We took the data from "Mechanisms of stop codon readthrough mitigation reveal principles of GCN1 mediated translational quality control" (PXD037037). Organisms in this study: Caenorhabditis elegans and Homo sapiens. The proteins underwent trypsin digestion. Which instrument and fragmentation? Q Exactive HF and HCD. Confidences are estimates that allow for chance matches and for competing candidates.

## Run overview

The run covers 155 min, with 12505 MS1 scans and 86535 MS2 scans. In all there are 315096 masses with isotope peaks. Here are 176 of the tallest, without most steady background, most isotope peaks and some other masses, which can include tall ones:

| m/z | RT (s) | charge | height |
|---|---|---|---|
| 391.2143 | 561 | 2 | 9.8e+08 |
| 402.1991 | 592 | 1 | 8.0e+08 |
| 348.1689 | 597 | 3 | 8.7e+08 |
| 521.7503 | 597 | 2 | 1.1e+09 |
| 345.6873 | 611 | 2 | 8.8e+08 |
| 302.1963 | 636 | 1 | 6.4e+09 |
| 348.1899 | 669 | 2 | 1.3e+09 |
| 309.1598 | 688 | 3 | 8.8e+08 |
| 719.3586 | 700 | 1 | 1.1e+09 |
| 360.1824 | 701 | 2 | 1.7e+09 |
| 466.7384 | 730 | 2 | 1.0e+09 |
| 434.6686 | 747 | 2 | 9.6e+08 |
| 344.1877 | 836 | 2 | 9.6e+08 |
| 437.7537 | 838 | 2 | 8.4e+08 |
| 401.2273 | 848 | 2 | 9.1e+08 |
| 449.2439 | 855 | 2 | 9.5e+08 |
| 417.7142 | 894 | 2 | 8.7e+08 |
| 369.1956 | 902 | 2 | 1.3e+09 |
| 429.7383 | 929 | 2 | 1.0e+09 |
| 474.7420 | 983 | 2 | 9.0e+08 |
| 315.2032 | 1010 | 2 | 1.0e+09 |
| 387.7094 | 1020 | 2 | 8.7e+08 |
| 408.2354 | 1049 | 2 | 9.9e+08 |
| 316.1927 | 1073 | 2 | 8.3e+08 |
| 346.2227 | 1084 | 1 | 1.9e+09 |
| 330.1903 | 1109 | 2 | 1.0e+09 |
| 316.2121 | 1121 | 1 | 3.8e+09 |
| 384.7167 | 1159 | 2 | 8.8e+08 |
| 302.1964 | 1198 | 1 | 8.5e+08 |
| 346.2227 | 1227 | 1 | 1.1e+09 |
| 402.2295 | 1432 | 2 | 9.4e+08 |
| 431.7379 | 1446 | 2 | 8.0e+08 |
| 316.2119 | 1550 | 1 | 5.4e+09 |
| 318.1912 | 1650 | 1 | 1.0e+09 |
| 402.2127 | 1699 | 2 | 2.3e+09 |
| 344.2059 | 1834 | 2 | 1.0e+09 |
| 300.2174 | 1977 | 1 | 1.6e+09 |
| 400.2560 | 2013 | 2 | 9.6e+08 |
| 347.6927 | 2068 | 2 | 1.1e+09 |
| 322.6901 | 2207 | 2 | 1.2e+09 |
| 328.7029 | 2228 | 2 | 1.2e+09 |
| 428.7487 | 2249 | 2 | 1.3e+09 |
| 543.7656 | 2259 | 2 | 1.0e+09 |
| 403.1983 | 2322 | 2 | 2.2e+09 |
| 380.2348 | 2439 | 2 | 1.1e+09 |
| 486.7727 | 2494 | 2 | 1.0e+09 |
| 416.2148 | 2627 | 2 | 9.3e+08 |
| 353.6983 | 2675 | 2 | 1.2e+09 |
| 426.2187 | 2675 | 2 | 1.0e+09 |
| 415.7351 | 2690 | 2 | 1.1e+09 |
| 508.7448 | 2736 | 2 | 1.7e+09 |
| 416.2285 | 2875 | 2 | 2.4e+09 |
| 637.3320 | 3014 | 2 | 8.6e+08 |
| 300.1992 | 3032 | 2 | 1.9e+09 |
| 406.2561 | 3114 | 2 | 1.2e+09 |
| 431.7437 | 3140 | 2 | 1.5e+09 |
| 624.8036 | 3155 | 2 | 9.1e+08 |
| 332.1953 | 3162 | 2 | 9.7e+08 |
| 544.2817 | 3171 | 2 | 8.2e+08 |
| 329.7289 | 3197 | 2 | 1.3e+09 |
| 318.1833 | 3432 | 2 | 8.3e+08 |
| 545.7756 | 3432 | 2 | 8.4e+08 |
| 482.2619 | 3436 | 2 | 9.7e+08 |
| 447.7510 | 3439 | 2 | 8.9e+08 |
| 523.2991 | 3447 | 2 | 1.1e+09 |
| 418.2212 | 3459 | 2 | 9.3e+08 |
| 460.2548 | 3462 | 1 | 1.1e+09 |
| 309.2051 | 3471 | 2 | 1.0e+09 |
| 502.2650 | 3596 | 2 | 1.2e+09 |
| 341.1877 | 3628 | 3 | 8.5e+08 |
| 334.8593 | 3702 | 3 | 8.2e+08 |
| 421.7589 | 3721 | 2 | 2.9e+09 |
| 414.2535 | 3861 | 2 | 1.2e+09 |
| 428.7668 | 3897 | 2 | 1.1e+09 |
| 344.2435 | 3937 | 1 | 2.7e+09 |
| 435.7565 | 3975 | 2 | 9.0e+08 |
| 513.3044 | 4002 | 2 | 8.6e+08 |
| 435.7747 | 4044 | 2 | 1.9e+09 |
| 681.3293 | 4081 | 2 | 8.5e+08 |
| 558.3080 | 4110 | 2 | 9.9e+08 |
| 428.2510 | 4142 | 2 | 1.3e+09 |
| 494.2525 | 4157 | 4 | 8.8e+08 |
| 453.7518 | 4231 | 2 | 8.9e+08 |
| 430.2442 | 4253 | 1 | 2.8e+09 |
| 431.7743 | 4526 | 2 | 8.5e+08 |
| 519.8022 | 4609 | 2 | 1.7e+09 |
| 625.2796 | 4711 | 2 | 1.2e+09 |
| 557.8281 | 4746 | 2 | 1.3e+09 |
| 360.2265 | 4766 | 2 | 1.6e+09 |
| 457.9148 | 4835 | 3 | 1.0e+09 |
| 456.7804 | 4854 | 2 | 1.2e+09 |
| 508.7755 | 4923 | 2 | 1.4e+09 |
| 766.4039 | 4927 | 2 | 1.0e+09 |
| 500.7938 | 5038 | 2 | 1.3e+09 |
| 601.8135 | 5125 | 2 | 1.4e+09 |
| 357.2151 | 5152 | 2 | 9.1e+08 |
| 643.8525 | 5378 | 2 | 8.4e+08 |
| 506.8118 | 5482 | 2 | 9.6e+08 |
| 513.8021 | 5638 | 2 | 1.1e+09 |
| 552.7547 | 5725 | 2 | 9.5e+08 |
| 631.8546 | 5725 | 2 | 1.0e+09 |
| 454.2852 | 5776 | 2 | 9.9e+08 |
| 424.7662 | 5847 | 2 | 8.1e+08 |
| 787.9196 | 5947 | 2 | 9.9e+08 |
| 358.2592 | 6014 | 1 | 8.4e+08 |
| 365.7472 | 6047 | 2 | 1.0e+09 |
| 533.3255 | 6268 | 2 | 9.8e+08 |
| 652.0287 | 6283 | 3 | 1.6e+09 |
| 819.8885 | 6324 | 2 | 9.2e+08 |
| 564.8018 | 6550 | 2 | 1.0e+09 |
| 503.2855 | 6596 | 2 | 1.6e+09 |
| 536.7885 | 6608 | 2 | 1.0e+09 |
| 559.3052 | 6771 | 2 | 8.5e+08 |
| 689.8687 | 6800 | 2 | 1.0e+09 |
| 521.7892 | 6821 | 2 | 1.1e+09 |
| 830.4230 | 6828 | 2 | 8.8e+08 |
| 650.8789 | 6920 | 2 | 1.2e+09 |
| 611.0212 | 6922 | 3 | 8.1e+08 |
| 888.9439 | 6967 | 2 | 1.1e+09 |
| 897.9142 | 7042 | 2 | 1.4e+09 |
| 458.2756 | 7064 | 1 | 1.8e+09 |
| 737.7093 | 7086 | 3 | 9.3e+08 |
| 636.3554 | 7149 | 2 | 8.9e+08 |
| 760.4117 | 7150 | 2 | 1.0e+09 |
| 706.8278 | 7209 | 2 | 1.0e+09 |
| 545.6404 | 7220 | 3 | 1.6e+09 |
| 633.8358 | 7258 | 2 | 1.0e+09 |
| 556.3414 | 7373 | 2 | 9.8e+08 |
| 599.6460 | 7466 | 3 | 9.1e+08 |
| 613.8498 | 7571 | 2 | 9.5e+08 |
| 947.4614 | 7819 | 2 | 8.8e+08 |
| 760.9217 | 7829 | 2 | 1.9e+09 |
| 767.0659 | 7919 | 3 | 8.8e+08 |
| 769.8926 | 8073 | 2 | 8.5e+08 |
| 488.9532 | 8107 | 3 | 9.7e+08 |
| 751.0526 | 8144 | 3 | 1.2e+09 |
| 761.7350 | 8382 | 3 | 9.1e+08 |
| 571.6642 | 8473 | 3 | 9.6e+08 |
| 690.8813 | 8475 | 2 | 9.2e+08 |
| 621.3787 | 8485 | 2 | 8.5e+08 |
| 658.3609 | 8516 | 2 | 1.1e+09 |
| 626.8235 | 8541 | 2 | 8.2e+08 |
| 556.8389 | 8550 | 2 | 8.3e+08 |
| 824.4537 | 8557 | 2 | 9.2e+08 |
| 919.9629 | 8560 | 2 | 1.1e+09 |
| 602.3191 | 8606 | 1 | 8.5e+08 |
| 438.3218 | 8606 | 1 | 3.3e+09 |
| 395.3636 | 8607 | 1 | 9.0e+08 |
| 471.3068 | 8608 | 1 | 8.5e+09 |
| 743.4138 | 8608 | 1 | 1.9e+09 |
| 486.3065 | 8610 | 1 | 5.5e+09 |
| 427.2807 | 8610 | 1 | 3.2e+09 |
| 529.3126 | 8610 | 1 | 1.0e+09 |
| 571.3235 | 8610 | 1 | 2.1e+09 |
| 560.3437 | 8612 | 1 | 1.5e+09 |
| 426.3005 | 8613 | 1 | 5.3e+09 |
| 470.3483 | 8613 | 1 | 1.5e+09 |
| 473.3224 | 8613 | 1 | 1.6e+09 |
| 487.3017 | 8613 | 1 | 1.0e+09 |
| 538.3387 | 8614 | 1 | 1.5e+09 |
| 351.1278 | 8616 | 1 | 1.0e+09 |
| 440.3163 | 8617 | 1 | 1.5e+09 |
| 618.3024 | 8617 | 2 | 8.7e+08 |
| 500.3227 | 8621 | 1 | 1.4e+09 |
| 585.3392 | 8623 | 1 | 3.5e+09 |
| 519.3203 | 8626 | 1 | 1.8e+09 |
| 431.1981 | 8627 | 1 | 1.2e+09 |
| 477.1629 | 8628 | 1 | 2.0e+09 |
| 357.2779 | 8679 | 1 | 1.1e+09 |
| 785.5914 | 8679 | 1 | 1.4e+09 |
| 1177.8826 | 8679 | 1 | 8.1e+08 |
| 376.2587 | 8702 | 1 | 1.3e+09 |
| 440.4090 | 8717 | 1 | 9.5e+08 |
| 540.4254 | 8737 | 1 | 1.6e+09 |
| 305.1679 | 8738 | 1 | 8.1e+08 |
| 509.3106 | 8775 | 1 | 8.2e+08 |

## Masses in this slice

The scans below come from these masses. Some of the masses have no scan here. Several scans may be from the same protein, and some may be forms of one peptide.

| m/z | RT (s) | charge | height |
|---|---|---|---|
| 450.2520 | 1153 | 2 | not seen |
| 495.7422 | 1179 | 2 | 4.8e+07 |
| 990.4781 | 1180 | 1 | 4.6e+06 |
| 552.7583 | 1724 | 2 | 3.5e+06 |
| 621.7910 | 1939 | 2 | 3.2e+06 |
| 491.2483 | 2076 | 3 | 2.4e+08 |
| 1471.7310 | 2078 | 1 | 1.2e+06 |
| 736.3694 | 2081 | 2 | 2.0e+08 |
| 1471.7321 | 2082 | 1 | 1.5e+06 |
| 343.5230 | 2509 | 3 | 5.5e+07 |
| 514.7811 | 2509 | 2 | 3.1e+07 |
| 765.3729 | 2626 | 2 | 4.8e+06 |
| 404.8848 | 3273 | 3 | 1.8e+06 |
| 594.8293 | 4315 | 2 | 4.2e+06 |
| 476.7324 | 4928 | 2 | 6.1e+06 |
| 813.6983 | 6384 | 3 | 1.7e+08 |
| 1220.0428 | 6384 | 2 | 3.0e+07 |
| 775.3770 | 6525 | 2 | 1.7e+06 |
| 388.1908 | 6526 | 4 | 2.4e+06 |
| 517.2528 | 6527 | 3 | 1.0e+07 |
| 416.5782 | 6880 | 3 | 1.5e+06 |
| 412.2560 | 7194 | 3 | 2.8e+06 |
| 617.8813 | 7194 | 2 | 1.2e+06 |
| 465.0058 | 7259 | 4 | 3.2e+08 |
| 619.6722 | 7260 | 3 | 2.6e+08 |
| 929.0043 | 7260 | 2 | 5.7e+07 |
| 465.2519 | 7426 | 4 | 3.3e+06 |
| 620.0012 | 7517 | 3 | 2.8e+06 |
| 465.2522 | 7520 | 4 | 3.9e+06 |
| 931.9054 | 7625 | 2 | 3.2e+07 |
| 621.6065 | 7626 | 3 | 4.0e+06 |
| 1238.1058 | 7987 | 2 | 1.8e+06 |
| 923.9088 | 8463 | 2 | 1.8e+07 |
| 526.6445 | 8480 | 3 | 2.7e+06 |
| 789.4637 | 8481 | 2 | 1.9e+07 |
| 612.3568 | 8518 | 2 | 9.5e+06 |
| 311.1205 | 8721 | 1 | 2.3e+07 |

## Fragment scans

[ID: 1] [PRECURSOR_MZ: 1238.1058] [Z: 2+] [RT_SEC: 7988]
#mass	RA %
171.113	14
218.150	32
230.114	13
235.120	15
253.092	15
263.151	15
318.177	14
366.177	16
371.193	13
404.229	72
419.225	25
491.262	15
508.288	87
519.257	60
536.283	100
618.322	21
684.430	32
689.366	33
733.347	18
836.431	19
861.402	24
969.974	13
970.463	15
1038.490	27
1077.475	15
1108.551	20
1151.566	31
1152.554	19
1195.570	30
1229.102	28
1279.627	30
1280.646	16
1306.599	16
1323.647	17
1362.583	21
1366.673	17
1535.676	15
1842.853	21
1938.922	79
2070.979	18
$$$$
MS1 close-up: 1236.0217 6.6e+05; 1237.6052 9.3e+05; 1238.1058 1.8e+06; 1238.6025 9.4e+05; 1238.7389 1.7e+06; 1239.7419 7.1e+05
Fragment annotation:
218.150 y2 +AK
404.229 y3 +W
519.257 y4 +D
689.366 y6 +GI
836.431 y7 +F
1108.551 y11
1195.570 y12 +S
1323.647 y13 +Q
1938.922 y20
969.974 y20^2+
1152.554 y23^2+ +LDH
171.113 b2 +GI
536.283 b5 +LDH
1038.490 b11
1151.566 b12 +I
1279.627 b13 +Q
1366.673 b14 +S
1842.853 b20
2070.979 b22 +ID
1306.599 y13-NH3
508.288 a5
1229.102 p-NH3^2+
235.120 int(HP)
253.092 int(DH)
366.177 int(LDH)
Best candidate: GILDHPSSSSGIQSGGGTFGIDWAK at M+1
Posterior probability: 99%

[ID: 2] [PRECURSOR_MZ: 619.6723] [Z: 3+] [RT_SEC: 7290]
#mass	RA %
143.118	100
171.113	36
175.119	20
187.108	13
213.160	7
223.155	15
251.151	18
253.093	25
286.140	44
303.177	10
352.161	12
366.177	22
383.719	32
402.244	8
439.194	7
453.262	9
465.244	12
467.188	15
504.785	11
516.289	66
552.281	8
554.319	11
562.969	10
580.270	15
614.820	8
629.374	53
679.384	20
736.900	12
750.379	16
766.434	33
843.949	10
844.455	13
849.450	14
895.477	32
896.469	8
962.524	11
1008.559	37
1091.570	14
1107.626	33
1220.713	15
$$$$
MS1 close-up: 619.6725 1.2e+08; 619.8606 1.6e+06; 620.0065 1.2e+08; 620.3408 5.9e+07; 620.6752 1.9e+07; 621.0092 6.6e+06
Fragment annotation:
175.119 y1 +R
303.177 y2 +Q
402.244 y3 +V
516.289 y4 +N
629.374 y5 +I
766.434 y6 +H
383.719 y6^2+
895.477 y7 +E
1008.559 y8 +I
504.785 y8^2+
1107.626 y9 +V
554.319 y9^2+
1220.713 y10 +L
679.384 y11^2+ +H
736.900 y12^2+ +D
843.949 y14^2+ +DV
562.969 y14^3+
171.113 b2 +GL
286.140 b3 +D
750.379 b7
849.450 b8 +V
962.524 b9 +I
1091.570 b10 +E
614.820 b11^2+ +H
143.118 a2
213.160 int(LV)
223.155 int(HL-CO)
251.151 int(HL)
253.093 int(DH)
352.161 int(VDH)
366.177 int(DHL)
465.244 int(VDHL)
467.188 int(DVDH)
844.455 y14^2+ isotope
Best candidate: GLDVDHLVIEHINVQR
Posterior probability: 99%

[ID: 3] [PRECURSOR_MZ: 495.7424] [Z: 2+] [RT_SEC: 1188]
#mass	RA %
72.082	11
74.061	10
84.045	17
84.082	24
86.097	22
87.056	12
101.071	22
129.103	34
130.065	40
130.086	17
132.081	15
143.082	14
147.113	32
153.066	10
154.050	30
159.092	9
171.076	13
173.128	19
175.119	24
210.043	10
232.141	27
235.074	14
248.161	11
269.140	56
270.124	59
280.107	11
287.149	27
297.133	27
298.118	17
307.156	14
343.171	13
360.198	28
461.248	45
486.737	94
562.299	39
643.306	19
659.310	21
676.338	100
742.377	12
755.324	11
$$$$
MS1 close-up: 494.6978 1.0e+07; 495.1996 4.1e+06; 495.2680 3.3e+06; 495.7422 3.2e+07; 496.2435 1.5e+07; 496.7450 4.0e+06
Fragment annotation:
175.119 y1 +R
232.141 y2 +G
360.198 y3 +Q
461.248 y4 +T
562.299 y5 +T
676.338 y6 +N
343.171 y3-NH3
659.310 y6-NH3
297.133 b2-H2O
298.118 b2-NH3
101.071 a1
287.149 a2
486.737 p-H2O^2+
74.061 imm. T
84.045 imm. Q-NH3
87.056 imm. N
159.092 imm. W
Best candidate: QWNTTQGR
Posterior probability: 99%

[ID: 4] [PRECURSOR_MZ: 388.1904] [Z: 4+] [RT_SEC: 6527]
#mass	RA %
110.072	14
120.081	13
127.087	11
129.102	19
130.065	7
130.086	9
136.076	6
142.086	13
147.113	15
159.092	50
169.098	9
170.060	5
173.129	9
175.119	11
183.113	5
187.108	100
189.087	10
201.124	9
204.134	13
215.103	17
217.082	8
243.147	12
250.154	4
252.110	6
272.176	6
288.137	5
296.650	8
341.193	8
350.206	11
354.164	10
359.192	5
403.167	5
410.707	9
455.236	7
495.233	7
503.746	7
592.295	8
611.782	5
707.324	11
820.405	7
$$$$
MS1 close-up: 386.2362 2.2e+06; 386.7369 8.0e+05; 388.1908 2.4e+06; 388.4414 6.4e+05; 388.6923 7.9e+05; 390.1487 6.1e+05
Fragment annotation:
147.113 y1 +K
204.134 y2 +G
341.193 y3 +H
455.236 y4 +N
592.295 y5 +H
296.650 y5^2+
707.324 y6 +D
354.164 y6^2+
820.405 y7 +L
410.707 y7^2+
503.746 y8^2+ +W
611.782 y10^2+ +SE
215.103 b2 +DV
129.102 y1-H2O
130.086 y1-NH3
288.137 y5-NH3^2+
495.233 y8-NH3^2+
187.108 a2
173.129 int(LS-CO)
183.113 int(LS-H2O)
189.087 int(SE-CO)
201.124 int(LS)
217.082 int(SE)
252.110 int(HN)
110.072 imm. H
159.092 imm. W
Best candidate: DVLSEWLDHNHGK
Posterior probability: 99%

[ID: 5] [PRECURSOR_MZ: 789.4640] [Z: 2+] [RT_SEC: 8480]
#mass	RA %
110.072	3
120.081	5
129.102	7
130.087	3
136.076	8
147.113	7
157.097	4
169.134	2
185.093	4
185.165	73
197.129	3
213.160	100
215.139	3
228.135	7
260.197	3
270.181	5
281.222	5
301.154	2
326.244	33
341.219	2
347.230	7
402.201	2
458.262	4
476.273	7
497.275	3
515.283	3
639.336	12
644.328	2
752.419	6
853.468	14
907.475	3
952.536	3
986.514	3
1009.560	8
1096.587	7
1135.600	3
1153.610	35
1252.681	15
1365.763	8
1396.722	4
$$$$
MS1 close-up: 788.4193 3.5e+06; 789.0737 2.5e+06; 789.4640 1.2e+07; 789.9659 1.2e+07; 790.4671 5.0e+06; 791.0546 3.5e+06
Fragment annotation:
147.113 y1 +K
260.197 y2 +L
347.230 y3 +S
476.273 y4 +E
639.336 y5 +Y
752.419 y6 +L
853.468 y7 +T
952.536 y8 +V
1009.560 y9 +G
1096.587 y10 +S
1153.610 y11 +G
1252.681 y12 +V
1365.763 y13 +L
213.160 b2 +IV
326.244 b3 +L
129.102 y1-H2O
130.087 y1-NH3
458.262 y4-H2O
1135.600 y11-H2O
185.165 a2
157.097 int(VG)
197.129 int(TL-H2O)
215.139 int(TL)
270.181 int(LVG)
301.154 int(VGSG)
136.076 imm. Y
Best candidate: IVLVGSGVTLYESLK
Posterior probability: 99%

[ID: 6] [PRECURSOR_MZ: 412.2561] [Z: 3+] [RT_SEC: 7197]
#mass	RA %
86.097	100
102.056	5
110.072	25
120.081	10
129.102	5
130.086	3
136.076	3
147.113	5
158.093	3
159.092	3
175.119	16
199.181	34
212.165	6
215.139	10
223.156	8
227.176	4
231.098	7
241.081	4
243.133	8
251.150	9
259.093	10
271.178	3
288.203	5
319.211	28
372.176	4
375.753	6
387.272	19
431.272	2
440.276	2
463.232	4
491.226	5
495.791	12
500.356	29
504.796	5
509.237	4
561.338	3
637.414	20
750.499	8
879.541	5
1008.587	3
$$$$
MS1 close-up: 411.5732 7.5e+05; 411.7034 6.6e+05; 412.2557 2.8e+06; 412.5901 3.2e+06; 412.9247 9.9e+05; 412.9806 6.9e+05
Fragment annotation:
175.119 y1 +R
288.203 y2 +L
387.272 y3 +V
500.356 y4 +I
637.414 y5 +H
319.211 y5^2+
750.499 y6 +L
375.753 y6^2+
879.541 y7 +E
440.276 y7^2+
1008.587 y8 +E
504.796 y8^2+
561.338 y9^2+ +I
227.176 b2 +LI
158.093 y1-NH3
271.178 y2-NH3
431.272 y7-H2O^2+
495.791 y8-H2O^2+
199.181 a2
215.139 int(IE-CO)
223.156 int(LH-CO)
231.098 int(EE-CO)
241.081 int(EE-H2O)
243.133 int(IE)
251.150 int(LH)
259.093 int(EE)
372.176 int(IEE)
509.237 int(EELH)
86.097 imm. L/I
102.056 imm. E
110.072 imm. H
Best candidate: LIEELHIVLR
Posterior probability: 99%

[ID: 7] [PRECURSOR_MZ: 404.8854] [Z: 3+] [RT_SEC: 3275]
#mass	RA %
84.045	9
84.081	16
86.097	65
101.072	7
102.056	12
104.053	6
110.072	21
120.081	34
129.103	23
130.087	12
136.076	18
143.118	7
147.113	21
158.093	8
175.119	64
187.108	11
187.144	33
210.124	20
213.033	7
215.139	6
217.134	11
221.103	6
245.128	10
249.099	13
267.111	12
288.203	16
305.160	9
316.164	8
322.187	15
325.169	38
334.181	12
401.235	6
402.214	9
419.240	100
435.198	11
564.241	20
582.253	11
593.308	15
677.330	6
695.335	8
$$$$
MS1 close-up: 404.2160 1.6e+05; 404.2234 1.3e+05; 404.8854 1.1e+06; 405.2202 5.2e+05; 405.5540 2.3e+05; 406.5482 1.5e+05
Fragment annotation:
175.119 y1 +R
322.187 y2 +F
419.240 y3 +P
210.124 y3^2+
267.111 b2 +EH
582.253 b4 +K(cm)E
695.335 b5 +I
158.093 y1-NH3
305.160 y2-NH3
402.214 y3-NH3
249.099 b2-H2O
435.198 b3-H2O
564.241 b4-H2O
677.330 b5-H2O
102.056 a1
217.134 int(PF-CO)
245.128 int(PF)
84.045 imm. E-H2O
86.097 imm. L/I
110.072 imm. H
120.081 imm. F
Best candidate: EHK(cm)EIVPFR
Posterior probability: 75%

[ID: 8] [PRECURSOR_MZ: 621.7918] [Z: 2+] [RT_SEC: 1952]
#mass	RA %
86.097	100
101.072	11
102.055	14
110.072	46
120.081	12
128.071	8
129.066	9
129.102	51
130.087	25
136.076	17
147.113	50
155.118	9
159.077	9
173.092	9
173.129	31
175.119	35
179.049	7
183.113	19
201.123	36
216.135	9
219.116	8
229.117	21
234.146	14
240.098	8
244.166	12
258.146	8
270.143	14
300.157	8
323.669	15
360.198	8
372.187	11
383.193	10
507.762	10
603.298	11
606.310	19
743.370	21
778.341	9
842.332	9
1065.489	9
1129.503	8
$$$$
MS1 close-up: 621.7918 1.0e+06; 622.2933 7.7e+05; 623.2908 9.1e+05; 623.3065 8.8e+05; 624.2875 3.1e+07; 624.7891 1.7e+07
Fragment annotation:
147.113 y1 +K
234.146 y2 +S
842.332 y7
1129.503 y10 +SSI
201.123 b2 +IS
129.102 y1-H2O
130.087 y1-NH3
216.135 y2-H2O
778.341 y7-CH4SO
1065.489 y10-CH4SO
183.113 b2-H2O
270.143 b3-H2O
173.129 a2
159.077 int(AS)
86.097 imm. L/I
102.055 imm. E
Best candidate: ISSIEM(ox)TC(cam)ASK
Posterior probability: 99%

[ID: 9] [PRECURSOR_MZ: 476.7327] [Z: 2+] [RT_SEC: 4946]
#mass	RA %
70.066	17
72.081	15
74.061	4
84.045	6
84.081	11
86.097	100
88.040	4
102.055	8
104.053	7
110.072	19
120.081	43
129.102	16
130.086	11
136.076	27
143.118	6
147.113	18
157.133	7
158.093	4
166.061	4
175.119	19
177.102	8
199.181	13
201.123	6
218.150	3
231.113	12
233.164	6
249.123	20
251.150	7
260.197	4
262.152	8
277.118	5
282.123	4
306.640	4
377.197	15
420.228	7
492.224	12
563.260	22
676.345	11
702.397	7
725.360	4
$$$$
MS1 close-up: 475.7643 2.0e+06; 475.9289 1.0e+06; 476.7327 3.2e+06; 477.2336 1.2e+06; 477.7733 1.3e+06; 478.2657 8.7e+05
Fragment annotation:
175.119 y1 +R
377.197 y3 +MA
492.224 y4 +D
563.260 y5 +A
676.345 y6 +L
277.118 b2 +EF
158.093 y1-NH3
102.055 a1
249.123 a2
84.045 imm. E-H2O
86.097 imm. L/I
88.040 imm. D
104.053 imm. M
120.081 imm. F
Best candidate: EFLADMAR
Posterior probability: 85%

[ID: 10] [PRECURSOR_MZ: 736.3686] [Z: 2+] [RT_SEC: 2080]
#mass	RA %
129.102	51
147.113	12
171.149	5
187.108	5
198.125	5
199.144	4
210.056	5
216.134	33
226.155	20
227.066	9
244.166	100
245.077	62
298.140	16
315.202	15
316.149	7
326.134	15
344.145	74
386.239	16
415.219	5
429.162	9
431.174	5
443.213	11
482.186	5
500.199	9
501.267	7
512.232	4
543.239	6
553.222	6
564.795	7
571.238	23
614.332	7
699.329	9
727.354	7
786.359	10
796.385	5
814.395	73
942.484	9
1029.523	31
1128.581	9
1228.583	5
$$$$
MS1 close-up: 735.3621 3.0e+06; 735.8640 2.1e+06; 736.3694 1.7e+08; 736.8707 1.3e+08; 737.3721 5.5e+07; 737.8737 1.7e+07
Fragment annotation:
147.113 y1 +K
244.166 y2 +P
315.202 y3 +A
386.239 y4 +A
501.267 y5 +D
814.395 y8 +PTD
942.484 y9 +K
1029.523 y10 +S
1128.581 y11 +V
564.795 y11^2+
614.332 y12^2+ +V
245.077 b2 +ED
344.145 b3 +V
443.213 b4 +V
129.102 y1-H2O
226.155 y2-H2O
699.329 y7-H2O
796.385 y8-H2O
227.066 b2-H2O
326.134 b3-H2O
512.232 b5-H2O
316.149 a3
415.219 a4
171.149 int(VV-CO)
187.108 int(VS)
198.125 int(SK-H2O)
199.144 int(VV)
216.134 int(SK)
429.162 int(PTDD)
500.199 int(PTDDA)
571.238 int(PTDDAA)
Best candidate: EDVVSKPTDDAAPK
Posterior probability: 99%

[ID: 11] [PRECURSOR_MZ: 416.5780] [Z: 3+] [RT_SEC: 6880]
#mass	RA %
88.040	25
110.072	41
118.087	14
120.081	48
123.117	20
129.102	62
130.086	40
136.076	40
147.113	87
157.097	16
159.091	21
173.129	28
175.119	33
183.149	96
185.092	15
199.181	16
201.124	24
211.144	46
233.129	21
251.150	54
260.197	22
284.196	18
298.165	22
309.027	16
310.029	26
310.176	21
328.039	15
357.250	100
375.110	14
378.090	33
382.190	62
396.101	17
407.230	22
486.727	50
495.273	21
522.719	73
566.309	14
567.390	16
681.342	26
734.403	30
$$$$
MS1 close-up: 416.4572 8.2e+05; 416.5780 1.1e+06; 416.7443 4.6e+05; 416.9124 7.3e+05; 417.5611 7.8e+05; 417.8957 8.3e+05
Fragment annotation:
147.113 y1 +K
260.197 y2 +I
357.250 y3 +P
567.390 y5 +PL
284.196 y5^2+
251.150 b2 +LH
382.190 b3 +M
495.273 b4 +L
566.309 b5 +A
681.342 b6 +D
129.102 y1-H2O
130.086 y1-NH3
88.040 imm. D
110.072 imm. H
Best candidate: LHMLADPLPIK
Posterior probability: 99%

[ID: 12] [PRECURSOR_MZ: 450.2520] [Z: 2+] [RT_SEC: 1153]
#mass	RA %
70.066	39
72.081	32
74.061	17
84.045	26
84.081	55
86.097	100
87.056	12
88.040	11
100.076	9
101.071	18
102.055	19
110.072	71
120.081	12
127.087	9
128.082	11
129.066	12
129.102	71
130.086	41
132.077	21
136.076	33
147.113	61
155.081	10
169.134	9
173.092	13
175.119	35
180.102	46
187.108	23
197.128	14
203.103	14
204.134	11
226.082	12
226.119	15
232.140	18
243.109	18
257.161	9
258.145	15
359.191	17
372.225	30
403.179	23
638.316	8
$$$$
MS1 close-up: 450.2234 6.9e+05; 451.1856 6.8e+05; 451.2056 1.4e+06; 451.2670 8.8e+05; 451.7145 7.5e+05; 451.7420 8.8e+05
Fragment annotation:
147.113 y1 +K
372.225 y3 +PQ
243.109 b2 +NQ
129.102 y1-H2O
130.086 y1-NH3
257.161 y2-H2O
258.145 y2-NH3
226.082 b2-NH3
87.056 a1
70.066 imm. P
74.061 imm. T
84.045 imm. Q-NH3
84.081 imm. K-NH3
86.097 imm. L/I
101.071 imm. Q
Best candidate: NQLATPQK
Posterior probability: 90%

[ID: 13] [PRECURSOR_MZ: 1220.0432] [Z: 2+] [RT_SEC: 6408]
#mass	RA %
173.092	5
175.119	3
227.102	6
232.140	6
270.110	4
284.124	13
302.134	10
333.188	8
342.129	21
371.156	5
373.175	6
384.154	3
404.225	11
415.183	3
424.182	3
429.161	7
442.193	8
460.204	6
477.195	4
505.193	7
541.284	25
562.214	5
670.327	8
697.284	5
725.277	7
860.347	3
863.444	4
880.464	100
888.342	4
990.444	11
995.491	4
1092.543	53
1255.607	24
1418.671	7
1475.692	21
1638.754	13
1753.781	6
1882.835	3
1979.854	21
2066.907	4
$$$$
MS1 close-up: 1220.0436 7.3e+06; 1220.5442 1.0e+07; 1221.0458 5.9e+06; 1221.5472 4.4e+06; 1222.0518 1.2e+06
Fragment annotation:
175.119 y1 +R
232.140 y2 +G
333.188 y3 +T
404.225 y4 +A
541.284 y5 +H
670.327 y6 +E
880.464 y8 +PL
995.491 y9 +D
1092.543 y10 +P
1255.607 y11 +Y
1418.671 y12 +Y
1475.692 y13 +G
1638.754 y14 +Y
1753.781 y15 +D
1882.835 y16 +E
990.444 y17^2+ +P
2066.907 y18 +S
173.092 b2 +AT
302.134 b3 +E
373.175 b4 +A
460.204 b5 +S
863.444 y8-NH3
284.124 b3-H2O
442.193 b5-H2O
227.102 int(PE)
342.129 int(PED)
384.154 int(YGY)
429.161 int(SPED)
505.193 int(PEDY)
562.214 int(PEDYG)
725.277 int(PEDYGY)
Best candidate: ATEASPEDYGYYPDPLEHATGR
Posterior probability: 99%

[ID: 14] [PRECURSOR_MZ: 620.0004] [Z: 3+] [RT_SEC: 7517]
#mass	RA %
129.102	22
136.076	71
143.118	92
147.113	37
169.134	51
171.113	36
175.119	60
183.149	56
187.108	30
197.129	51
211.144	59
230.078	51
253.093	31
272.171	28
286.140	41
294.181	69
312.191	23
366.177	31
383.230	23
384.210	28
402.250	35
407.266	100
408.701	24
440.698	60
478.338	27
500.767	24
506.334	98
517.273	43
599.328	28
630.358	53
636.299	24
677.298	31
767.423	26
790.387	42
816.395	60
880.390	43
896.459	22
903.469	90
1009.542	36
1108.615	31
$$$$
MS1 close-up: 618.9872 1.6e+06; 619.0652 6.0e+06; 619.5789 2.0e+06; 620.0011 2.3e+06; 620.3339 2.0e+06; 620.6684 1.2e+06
Against scan 2, the neutral mass is about 0.98 Da heavier. Recurring here: scan 2's b2, b3, y1 and y3. Shifted by that mass, divided by the ion's charge: scan 2's y4 to 517.273, y5 to 630.358, y6 to 767.423, y6^2+ to 384.210, y7 to 896.459.
Fragment annotation:
175.119 y1 +R
402.250 y3 +VQ
517.273 y4 +N(deam)
630.358 y5 +I
767.423 y6 +H
384.210 y6^2+
896.459 y7 +E
1009.542 y8 +I
1108.615 y9 +V
171.113 b2 +GL
286.140 b3 +D
143.118 a2
366.177 int(DHL)
Best candidate: GLDVDHLVIEHIN(deam)VQR
Posterior probability: 95%

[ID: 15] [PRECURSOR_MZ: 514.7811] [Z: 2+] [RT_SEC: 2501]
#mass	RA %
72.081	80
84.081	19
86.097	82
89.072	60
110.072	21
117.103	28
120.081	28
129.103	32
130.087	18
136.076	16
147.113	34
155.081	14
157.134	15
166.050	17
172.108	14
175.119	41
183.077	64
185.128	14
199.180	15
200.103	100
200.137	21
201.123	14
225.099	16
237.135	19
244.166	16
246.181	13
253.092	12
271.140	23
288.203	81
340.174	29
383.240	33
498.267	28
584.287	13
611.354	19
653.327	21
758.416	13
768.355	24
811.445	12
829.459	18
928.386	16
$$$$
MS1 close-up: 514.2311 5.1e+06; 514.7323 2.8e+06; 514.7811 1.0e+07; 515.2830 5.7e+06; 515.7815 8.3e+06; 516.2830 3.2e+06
Fragment annotation:
147.113 y1 +K
246.181 y2 +V
383.240 y3 +H
498.267 y4 +N(deam)
611.354 y5 +L
758.416 y6 +F
829.459 y7 +A
200.103 b2 +AQ
271.140 b3 +A
129.103 y1-H2O
130.087 y1-NH3
183.077 b2-NH3
172.108 a2
225.099 int(N(deam)H-CO)
237.135 int(HV)
253.092 int(N(deam)H)
72.081 imm. V
84.081 imm. K-NH3
86.097 imm. L/I
110.072 imm. H
120.081 imm. F
Best candidate: AQAFLN(deam)HVK
Posterior probability: 99%

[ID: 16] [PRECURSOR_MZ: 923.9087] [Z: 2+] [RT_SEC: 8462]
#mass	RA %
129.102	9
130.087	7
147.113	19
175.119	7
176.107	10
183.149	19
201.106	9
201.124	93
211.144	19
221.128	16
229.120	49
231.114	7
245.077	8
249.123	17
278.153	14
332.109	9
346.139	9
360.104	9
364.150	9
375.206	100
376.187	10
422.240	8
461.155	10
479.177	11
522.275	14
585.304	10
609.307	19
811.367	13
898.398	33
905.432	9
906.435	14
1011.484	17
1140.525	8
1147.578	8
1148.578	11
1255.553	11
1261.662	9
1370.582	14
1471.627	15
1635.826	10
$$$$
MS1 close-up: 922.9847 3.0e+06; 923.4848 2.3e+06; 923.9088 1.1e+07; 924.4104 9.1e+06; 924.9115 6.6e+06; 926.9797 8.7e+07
Fragment annotation:
147.113 y1 +K
278.153 y2 +M
375.206 y3 +P
522.275 y4 +F
609.307 y5 +S
811.367 y7 +SD
898.398 y8 +S
1011.484 y9 +L
1140.525 y10 +E
1255.553 y11 +D
1370.582 y12 +D
1471.627 y13 +T
229.120 b2 +DI
376.187 b3 +F
129.102 y1-H2O
130.087 y1-NH3
201.124 a2
221.128 int(FT-CO)
231.114 int(FT-H2O)
245.077 int(DE)
249.123 int(FT)
332.109 int(TDD)
346.139 int(FTD-H2O)
360.104 int(DDE)
364.150 int(FTD)
461.155 int(TDDE)
479.177 int(FTDD)
Best candidate: DIFTDDELSSDSFPMK
Posterior probability: 99%

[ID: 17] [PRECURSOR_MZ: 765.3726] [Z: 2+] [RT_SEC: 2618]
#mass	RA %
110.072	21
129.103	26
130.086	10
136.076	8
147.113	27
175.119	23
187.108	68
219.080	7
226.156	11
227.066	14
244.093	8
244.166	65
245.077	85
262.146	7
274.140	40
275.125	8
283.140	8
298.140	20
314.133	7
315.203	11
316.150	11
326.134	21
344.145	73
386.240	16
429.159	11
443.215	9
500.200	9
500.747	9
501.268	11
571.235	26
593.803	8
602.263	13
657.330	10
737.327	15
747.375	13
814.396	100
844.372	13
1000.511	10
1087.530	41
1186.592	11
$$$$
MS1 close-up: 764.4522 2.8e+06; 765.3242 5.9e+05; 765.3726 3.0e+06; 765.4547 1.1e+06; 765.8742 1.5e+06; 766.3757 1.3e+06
Against scan 10, the neutral mass is about 58.01 Da heavier. Shared peaks include that scan's b3, b4, y1, y2, y3, y4, y5 and y8. Moved by the same mass, divided by the ion's charge: scan 10's y10 to 1087.530, y11 to 1186.592, y11^2+ to 593.803.
Fragment annotation:
147.113 y1 +K
244.166 y2 +P
315.203 y3 +A
386.240 y4 +A
501.268 y5 +D
814.396 y8 +PTD
500.747 y9^2+ +K(cm)
1087.530 y10 +S
1186.592 y11 +V
593.803 y11^2+
245.077 b2 +ED
344.145 b3 +V
443.215 b4 +V
129.103 y1-H2O
130.086 y1-NH3
226.156 y2-H2O
227.066 b2-H2O
326.134 b3-H2O
316.150 a3
187.108 int(VS)
274.140 int(SK(cm))
314.133 int(PTD)
429.159 int(PTDD)
500.200 int(PTDDA)
571.235 int(PTDDAA)
Best candidate: EDVVSK(cm)PTDDAAPK
Posterior probability: 75%

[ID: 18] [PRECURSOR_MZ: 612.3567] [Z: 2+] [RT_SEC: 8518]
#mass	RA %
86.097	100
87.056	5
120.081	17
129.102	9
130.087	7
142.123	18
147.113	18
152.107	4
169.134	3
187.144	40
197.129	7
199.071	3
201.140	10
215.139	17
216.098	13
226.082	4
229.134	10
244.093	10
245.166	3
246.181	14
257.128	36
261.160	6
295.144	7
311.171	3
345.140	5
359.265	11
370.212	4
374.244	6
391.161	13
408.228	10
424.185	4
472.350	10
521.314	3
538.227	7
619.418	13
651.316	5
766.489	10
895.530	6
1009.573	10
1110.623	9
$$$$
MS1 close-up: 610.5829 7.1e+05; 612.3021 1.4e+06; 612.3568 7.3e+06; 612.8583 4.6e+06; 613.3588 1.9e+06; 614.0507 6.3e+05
Fragment annotation:
147.113 y1 +K
246.181 y2 +V
359.265 y3 +L
472.350 y4 +L
619.418 y5 +F
766.489 y6 +F
895.530 y7 +E
1009.573 y8 +N
1110.623 y9 +T
215.139 b2 +IT
129.102 y1-H2O
130.087 y1-NH3
197.129 b2-H2O
311.171 b3-H2O
187.144 a2
216.098 int(TN)
226.082 int(NE-H2O)
244.093 int(NE)
261.160 int(FL)
295.144 int(FF)
345.140 int(TNE)
374.244 int(FLL)
391.161 int(NEF)
408.228 int(FFL)
424.185 int(EFF)
521.314 int(FFLL)
538.227 int(NEFF)
86.097 imm. L/I
87.056 imm. N
120.081 imm. F
Best candidate: ITNEFFLLVK
Posterior probability: 99%

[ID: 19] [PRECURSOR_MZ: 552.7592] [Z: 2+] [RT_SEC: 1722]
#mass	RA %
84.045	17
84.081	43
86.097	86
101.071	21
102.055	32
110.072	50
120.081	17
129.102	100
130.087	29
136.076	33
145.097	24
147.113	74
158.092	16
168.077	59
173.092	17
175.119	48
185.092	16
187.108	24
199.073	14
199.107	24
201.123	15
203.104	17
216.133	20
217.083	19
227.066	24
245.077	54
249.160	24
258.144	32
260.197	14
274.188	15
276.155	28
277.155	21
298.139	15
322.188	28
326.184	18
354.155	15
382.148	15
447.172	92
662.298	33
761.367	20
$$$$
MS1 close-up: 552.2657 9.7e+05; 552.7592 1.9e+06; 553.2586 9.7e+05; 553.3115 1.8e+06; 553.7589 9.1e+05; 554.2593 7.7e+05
Compared with scan 10, the neutral mass is about 367.22 Da lighter. The peaks in common include that scan's b2. Moved by the same mass: that scan's y8 to 447.172 (y4 here), y10 to 662.298 (y6 here), y11 to 761.367 (y7 here).
Fragment annotation:
447.172 y4
662.298 y6 +SK
761.367 y7 +V
245.077 b2 +ED
227.066 b2-H2O
102.055 a1
217.083 a2
84.045 imm. E-H2O
84.081 imm. K-NH3
Best candidate: EDVVSKPTDD
Posterior probability: 80%

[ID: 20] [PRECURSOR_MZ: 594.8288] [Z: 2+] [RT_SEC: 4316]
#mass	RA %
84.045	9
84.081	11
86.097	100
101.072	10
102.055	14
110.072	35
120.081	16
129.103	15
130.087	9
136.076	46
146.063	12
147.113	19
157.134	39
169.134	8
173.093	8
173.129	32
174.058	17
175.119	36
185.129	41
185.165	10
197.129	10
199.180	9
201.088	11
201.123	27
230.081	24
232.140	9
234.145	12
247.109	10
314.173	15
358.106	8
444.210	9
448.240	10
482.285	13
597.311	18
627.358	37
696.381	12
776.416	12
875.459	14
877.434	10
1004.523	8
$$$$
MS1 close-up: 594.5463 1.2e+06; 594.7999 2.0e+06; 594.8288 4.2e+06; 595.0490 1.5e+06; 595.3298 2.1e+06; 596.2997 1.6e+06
Fragment annotation:
147.113 y1 +K
234.145 y2 +S
448.240 y4 +DV
776.416 y7 +NTL
1004.523 y9 +EV
185.129 b2 +LA
314.173 b3 +E
129.103 y1-H2O
130.087 y1-NH3
157.134 a2
444.210 int(EVNT)
84.045 imm. E-H2O
84.081 imm. K-NH3
86.097 imm. L/I
102.055 imm. E
Best candidate: LAEVNTLDVSK
Posterior probability: 99%

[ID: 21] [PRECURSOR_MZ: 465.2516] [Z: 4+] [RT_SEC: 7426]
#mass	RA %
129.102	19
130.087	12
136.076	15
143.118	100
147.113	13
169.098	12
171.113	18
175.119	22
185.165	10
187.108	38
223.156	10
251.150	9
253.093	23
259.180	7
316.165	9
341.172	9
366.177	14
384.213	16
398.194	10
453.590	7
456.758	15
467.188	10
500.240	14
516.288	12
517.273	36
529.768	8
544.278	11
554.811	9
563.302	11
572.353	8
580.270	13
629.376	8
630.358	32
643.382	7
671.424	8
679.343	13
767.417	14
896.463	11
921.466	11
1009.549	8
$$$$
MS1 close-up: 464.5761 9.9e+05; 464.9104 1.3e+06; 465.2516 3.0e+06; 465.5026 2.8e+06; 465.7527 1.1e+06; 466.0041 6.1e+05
The same neutral mass as scan 14, at another charge, but 2 min earlier. Shared peaks include that scan's b2, y1, y4, y5, y6, y6^2+, y7 and y8.
Fragment annotation:
175.119 y1 +R
517.273 y4 +N(deam)VQ
630.358 y5 +I
767.417 y6 +H
384.213 y6^2+
896.463 y7 +E
1009.549 y8 +I
554.811 y9^2+ +V
453.590 y11^3+ +HL
563.302 y14^3+ +DVD
171.113 b2 +GL
500.240 b5 +DVD
143.118 a2
223.156 int(HL-CO)
251.150 int(HL)
253.093 int(DH)
366.177 int(DHL)
467.188 int(DVDH)
Best candidate: GLDVDHLVIEHIN(deam)VQR
Posterior probability: 60%
Lower-ranked matches: GLDVDHLVIEHINVQ(deam)R, probability 40%

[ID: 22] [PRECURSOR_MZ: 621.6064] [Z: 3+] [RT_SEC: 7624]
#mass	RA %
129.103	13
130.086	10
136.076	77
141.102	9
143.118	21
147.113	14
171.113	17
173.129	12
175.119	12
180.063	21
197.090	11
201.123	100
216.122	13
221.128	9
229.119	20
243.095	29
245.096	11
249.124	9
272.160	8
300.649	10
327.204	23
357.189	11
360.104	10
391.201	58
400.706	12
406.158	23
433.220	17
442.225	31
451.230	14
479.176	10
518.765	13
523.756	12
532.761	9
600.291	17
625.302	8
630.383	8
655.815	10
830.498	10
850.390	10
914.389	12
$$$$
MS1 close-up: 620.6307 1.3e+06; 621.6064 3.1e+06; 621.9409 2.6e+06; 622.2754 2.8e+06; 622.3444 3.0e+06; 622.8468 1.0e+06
Against scan 16, the neutral mass is about 15.99 Da heavier. Recurring here: scan 16's b2 and y1. Moved by the same mass: scan 16's y3 to 391.201, y5 to 625.302, y8 to 914.389.
Fragment annotation:
147.113 y1 +K
391.201 y3 +PM(ox)
625.302 y5 +SF
914.389 y8 +SSD
229.119 b2 +DI
129.103 y1-H2O
130.086 y1-NH3
327.204 y3-CH4SO
850.390 y8-CH4SO
201.123 a2
360.104 int(DDE)
479.176 int(FTDD)
Best candidate: DIFTDDELSSDSFPM(ox)K
Posterior probability: 90%

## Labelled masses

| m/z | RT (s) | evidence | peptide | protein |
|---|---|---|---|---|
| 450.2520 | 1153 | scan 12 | NQLATPQK | C09G9.1 |
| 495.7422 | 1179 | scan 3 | QWNTTQGR | rpl-17 |
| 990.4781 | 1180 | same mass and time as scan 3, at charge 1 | QWNTTQGR | rpl-17 |
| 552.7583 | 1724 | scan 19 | EDVVSKPTDD (uncertain) | rpl-17, if the peptide is right |
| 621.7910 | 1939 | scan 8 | ISSIEM(ox)TC(cam)ASK | tkt-1 |
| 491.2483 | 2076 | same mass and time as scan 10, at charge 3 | EDVVSKPTDDAAPK | rpl-17 |
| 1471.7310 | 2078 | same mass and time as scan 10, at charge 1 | EDVVSKPTDDAAPK | rpl-17 |
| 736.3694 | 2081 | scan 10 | EDVVSKPTDDAAPK | rpl-17 |
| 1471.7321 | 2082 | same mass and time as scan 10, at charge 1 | EDVVSKPTDDAAPK | rpl-17 |
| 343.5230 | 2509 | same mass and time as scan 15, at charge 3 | AQAFLN(deam)HVK | rpl-17 |
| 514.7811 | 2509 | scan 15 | AQAFLN(deam)HVK | rpl-17 |
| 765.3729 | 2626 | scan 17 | EDVVSK(cm)PTDDAAPK (uncertain) | rpl-17, if the peptide is right |
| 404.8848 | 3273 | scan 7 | EHK(cm)EIVPFR (uncertain) | rpl-17, if the peptide is right |
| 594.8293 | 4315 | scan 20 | LAEVNTLDVSK | zfp-1 |
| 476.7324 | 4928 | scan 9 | EFLADMAR | cars-1 |
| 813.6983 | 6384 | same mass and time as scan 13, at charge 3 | ATEASPEDYGYYPDPLEHATGR | cox-5b |
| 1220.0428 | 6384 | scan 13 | ATEASPEDYGYYPDPLEHATGR | cox-5b |
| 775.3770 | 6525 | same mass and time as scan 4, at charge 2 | DVLSEWLDHNHGK | cars-1 |
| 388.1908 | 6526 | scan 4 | DVLSEWLDHNHGK | cars-1 |
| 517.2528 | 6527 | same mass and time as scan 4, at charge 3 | DVLSEWLDHNHGK | cars-1 |
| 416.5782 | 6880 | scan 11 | LHMLADPLPIK | zfp-1 |
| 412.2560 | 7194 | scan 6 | LIEELHIVLR | spg-20 |
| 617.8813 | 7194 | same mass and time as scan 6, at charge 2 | LIEELHIVLR | spg-20 |
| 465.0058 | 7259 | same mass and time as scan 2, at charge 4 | GLDVDHLVIEHINVQR | rpl-17 |
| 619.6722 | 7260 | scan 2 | GLDVDHLVIEHINVQR | rpl-17 |
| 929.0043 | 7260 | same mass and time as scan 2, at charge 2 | GLDVDHLVIEHINVQR | rpl-17 |
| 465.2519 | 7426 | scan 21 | GLDVDHLVIEHIN(deam)VQR (site uncertain) | rpl-17 |
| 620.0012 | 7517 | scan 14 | GLDVDHLVIEHIN(deam)VQR | rpl-17 |
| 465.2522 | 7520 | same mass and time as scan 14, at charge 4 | GLDVDHLVIEHIN(deam)VQR | rpl-17 |
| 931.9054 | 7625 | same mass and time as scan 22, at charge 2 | DIFTDDELSSDSFPM(ox)K | tct-1 |
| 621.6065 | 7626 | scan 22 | DIFTDDELSSDSFPM(ox)K | tct-1 |
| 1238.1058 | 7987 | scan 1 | GILDHPSSSSGIQSGGGTFGIDWAK at M+1 | C09G9.1 |
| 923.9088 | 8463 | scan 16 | DIFTDDELSSDSFPMK | tct-1 |
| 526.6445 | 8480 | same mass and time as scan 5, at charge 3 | IVLVGSGVTLYESLK | tkt-1 |
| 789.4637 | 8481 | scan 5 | IVLVGSGVTLYESLK | tkt-1 |
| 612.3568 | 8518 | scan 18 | ITNEFFLLVK | cars-1 |
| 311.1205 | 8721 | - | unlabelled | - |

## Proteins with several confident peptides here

- Scans 1 and 12: 2 peptides of Rhomboid domain-containing protein (C09G9.1, Q17871). These scans cover residues 2-26 and 299-306 of its 416 residues.
- Scans 2, 3, 10, 14, 15 and 21: 4 peptides of Large ribosomal subunit protein uL22 (rpl-17, Q9BL19). These scans cover residues 46-54, 77-84, 108-123 and 156-169 of its 187 residues. Scans 7, 17 and 19 may belong here too.
- Scans 4, 9 and 18: 3 peptides of Cysteine--tRNA ligase, cytoplasmic (cars-1, O76618). These scans cover residues 348-360, 378-385 and 620-629 of its 909 residues.
- Scans 5 and 8: 2 peptides of transketolase (tkt-1, O17759). These scans cover residues 20-30 and 501-515 of its 618 residues.
- Scans 11 and 20: 2 peptides of Zinc finger protein zfp-1 (zfp-1, P34447). These scans cover residues 231-241 and 654-664 of its 867 residues.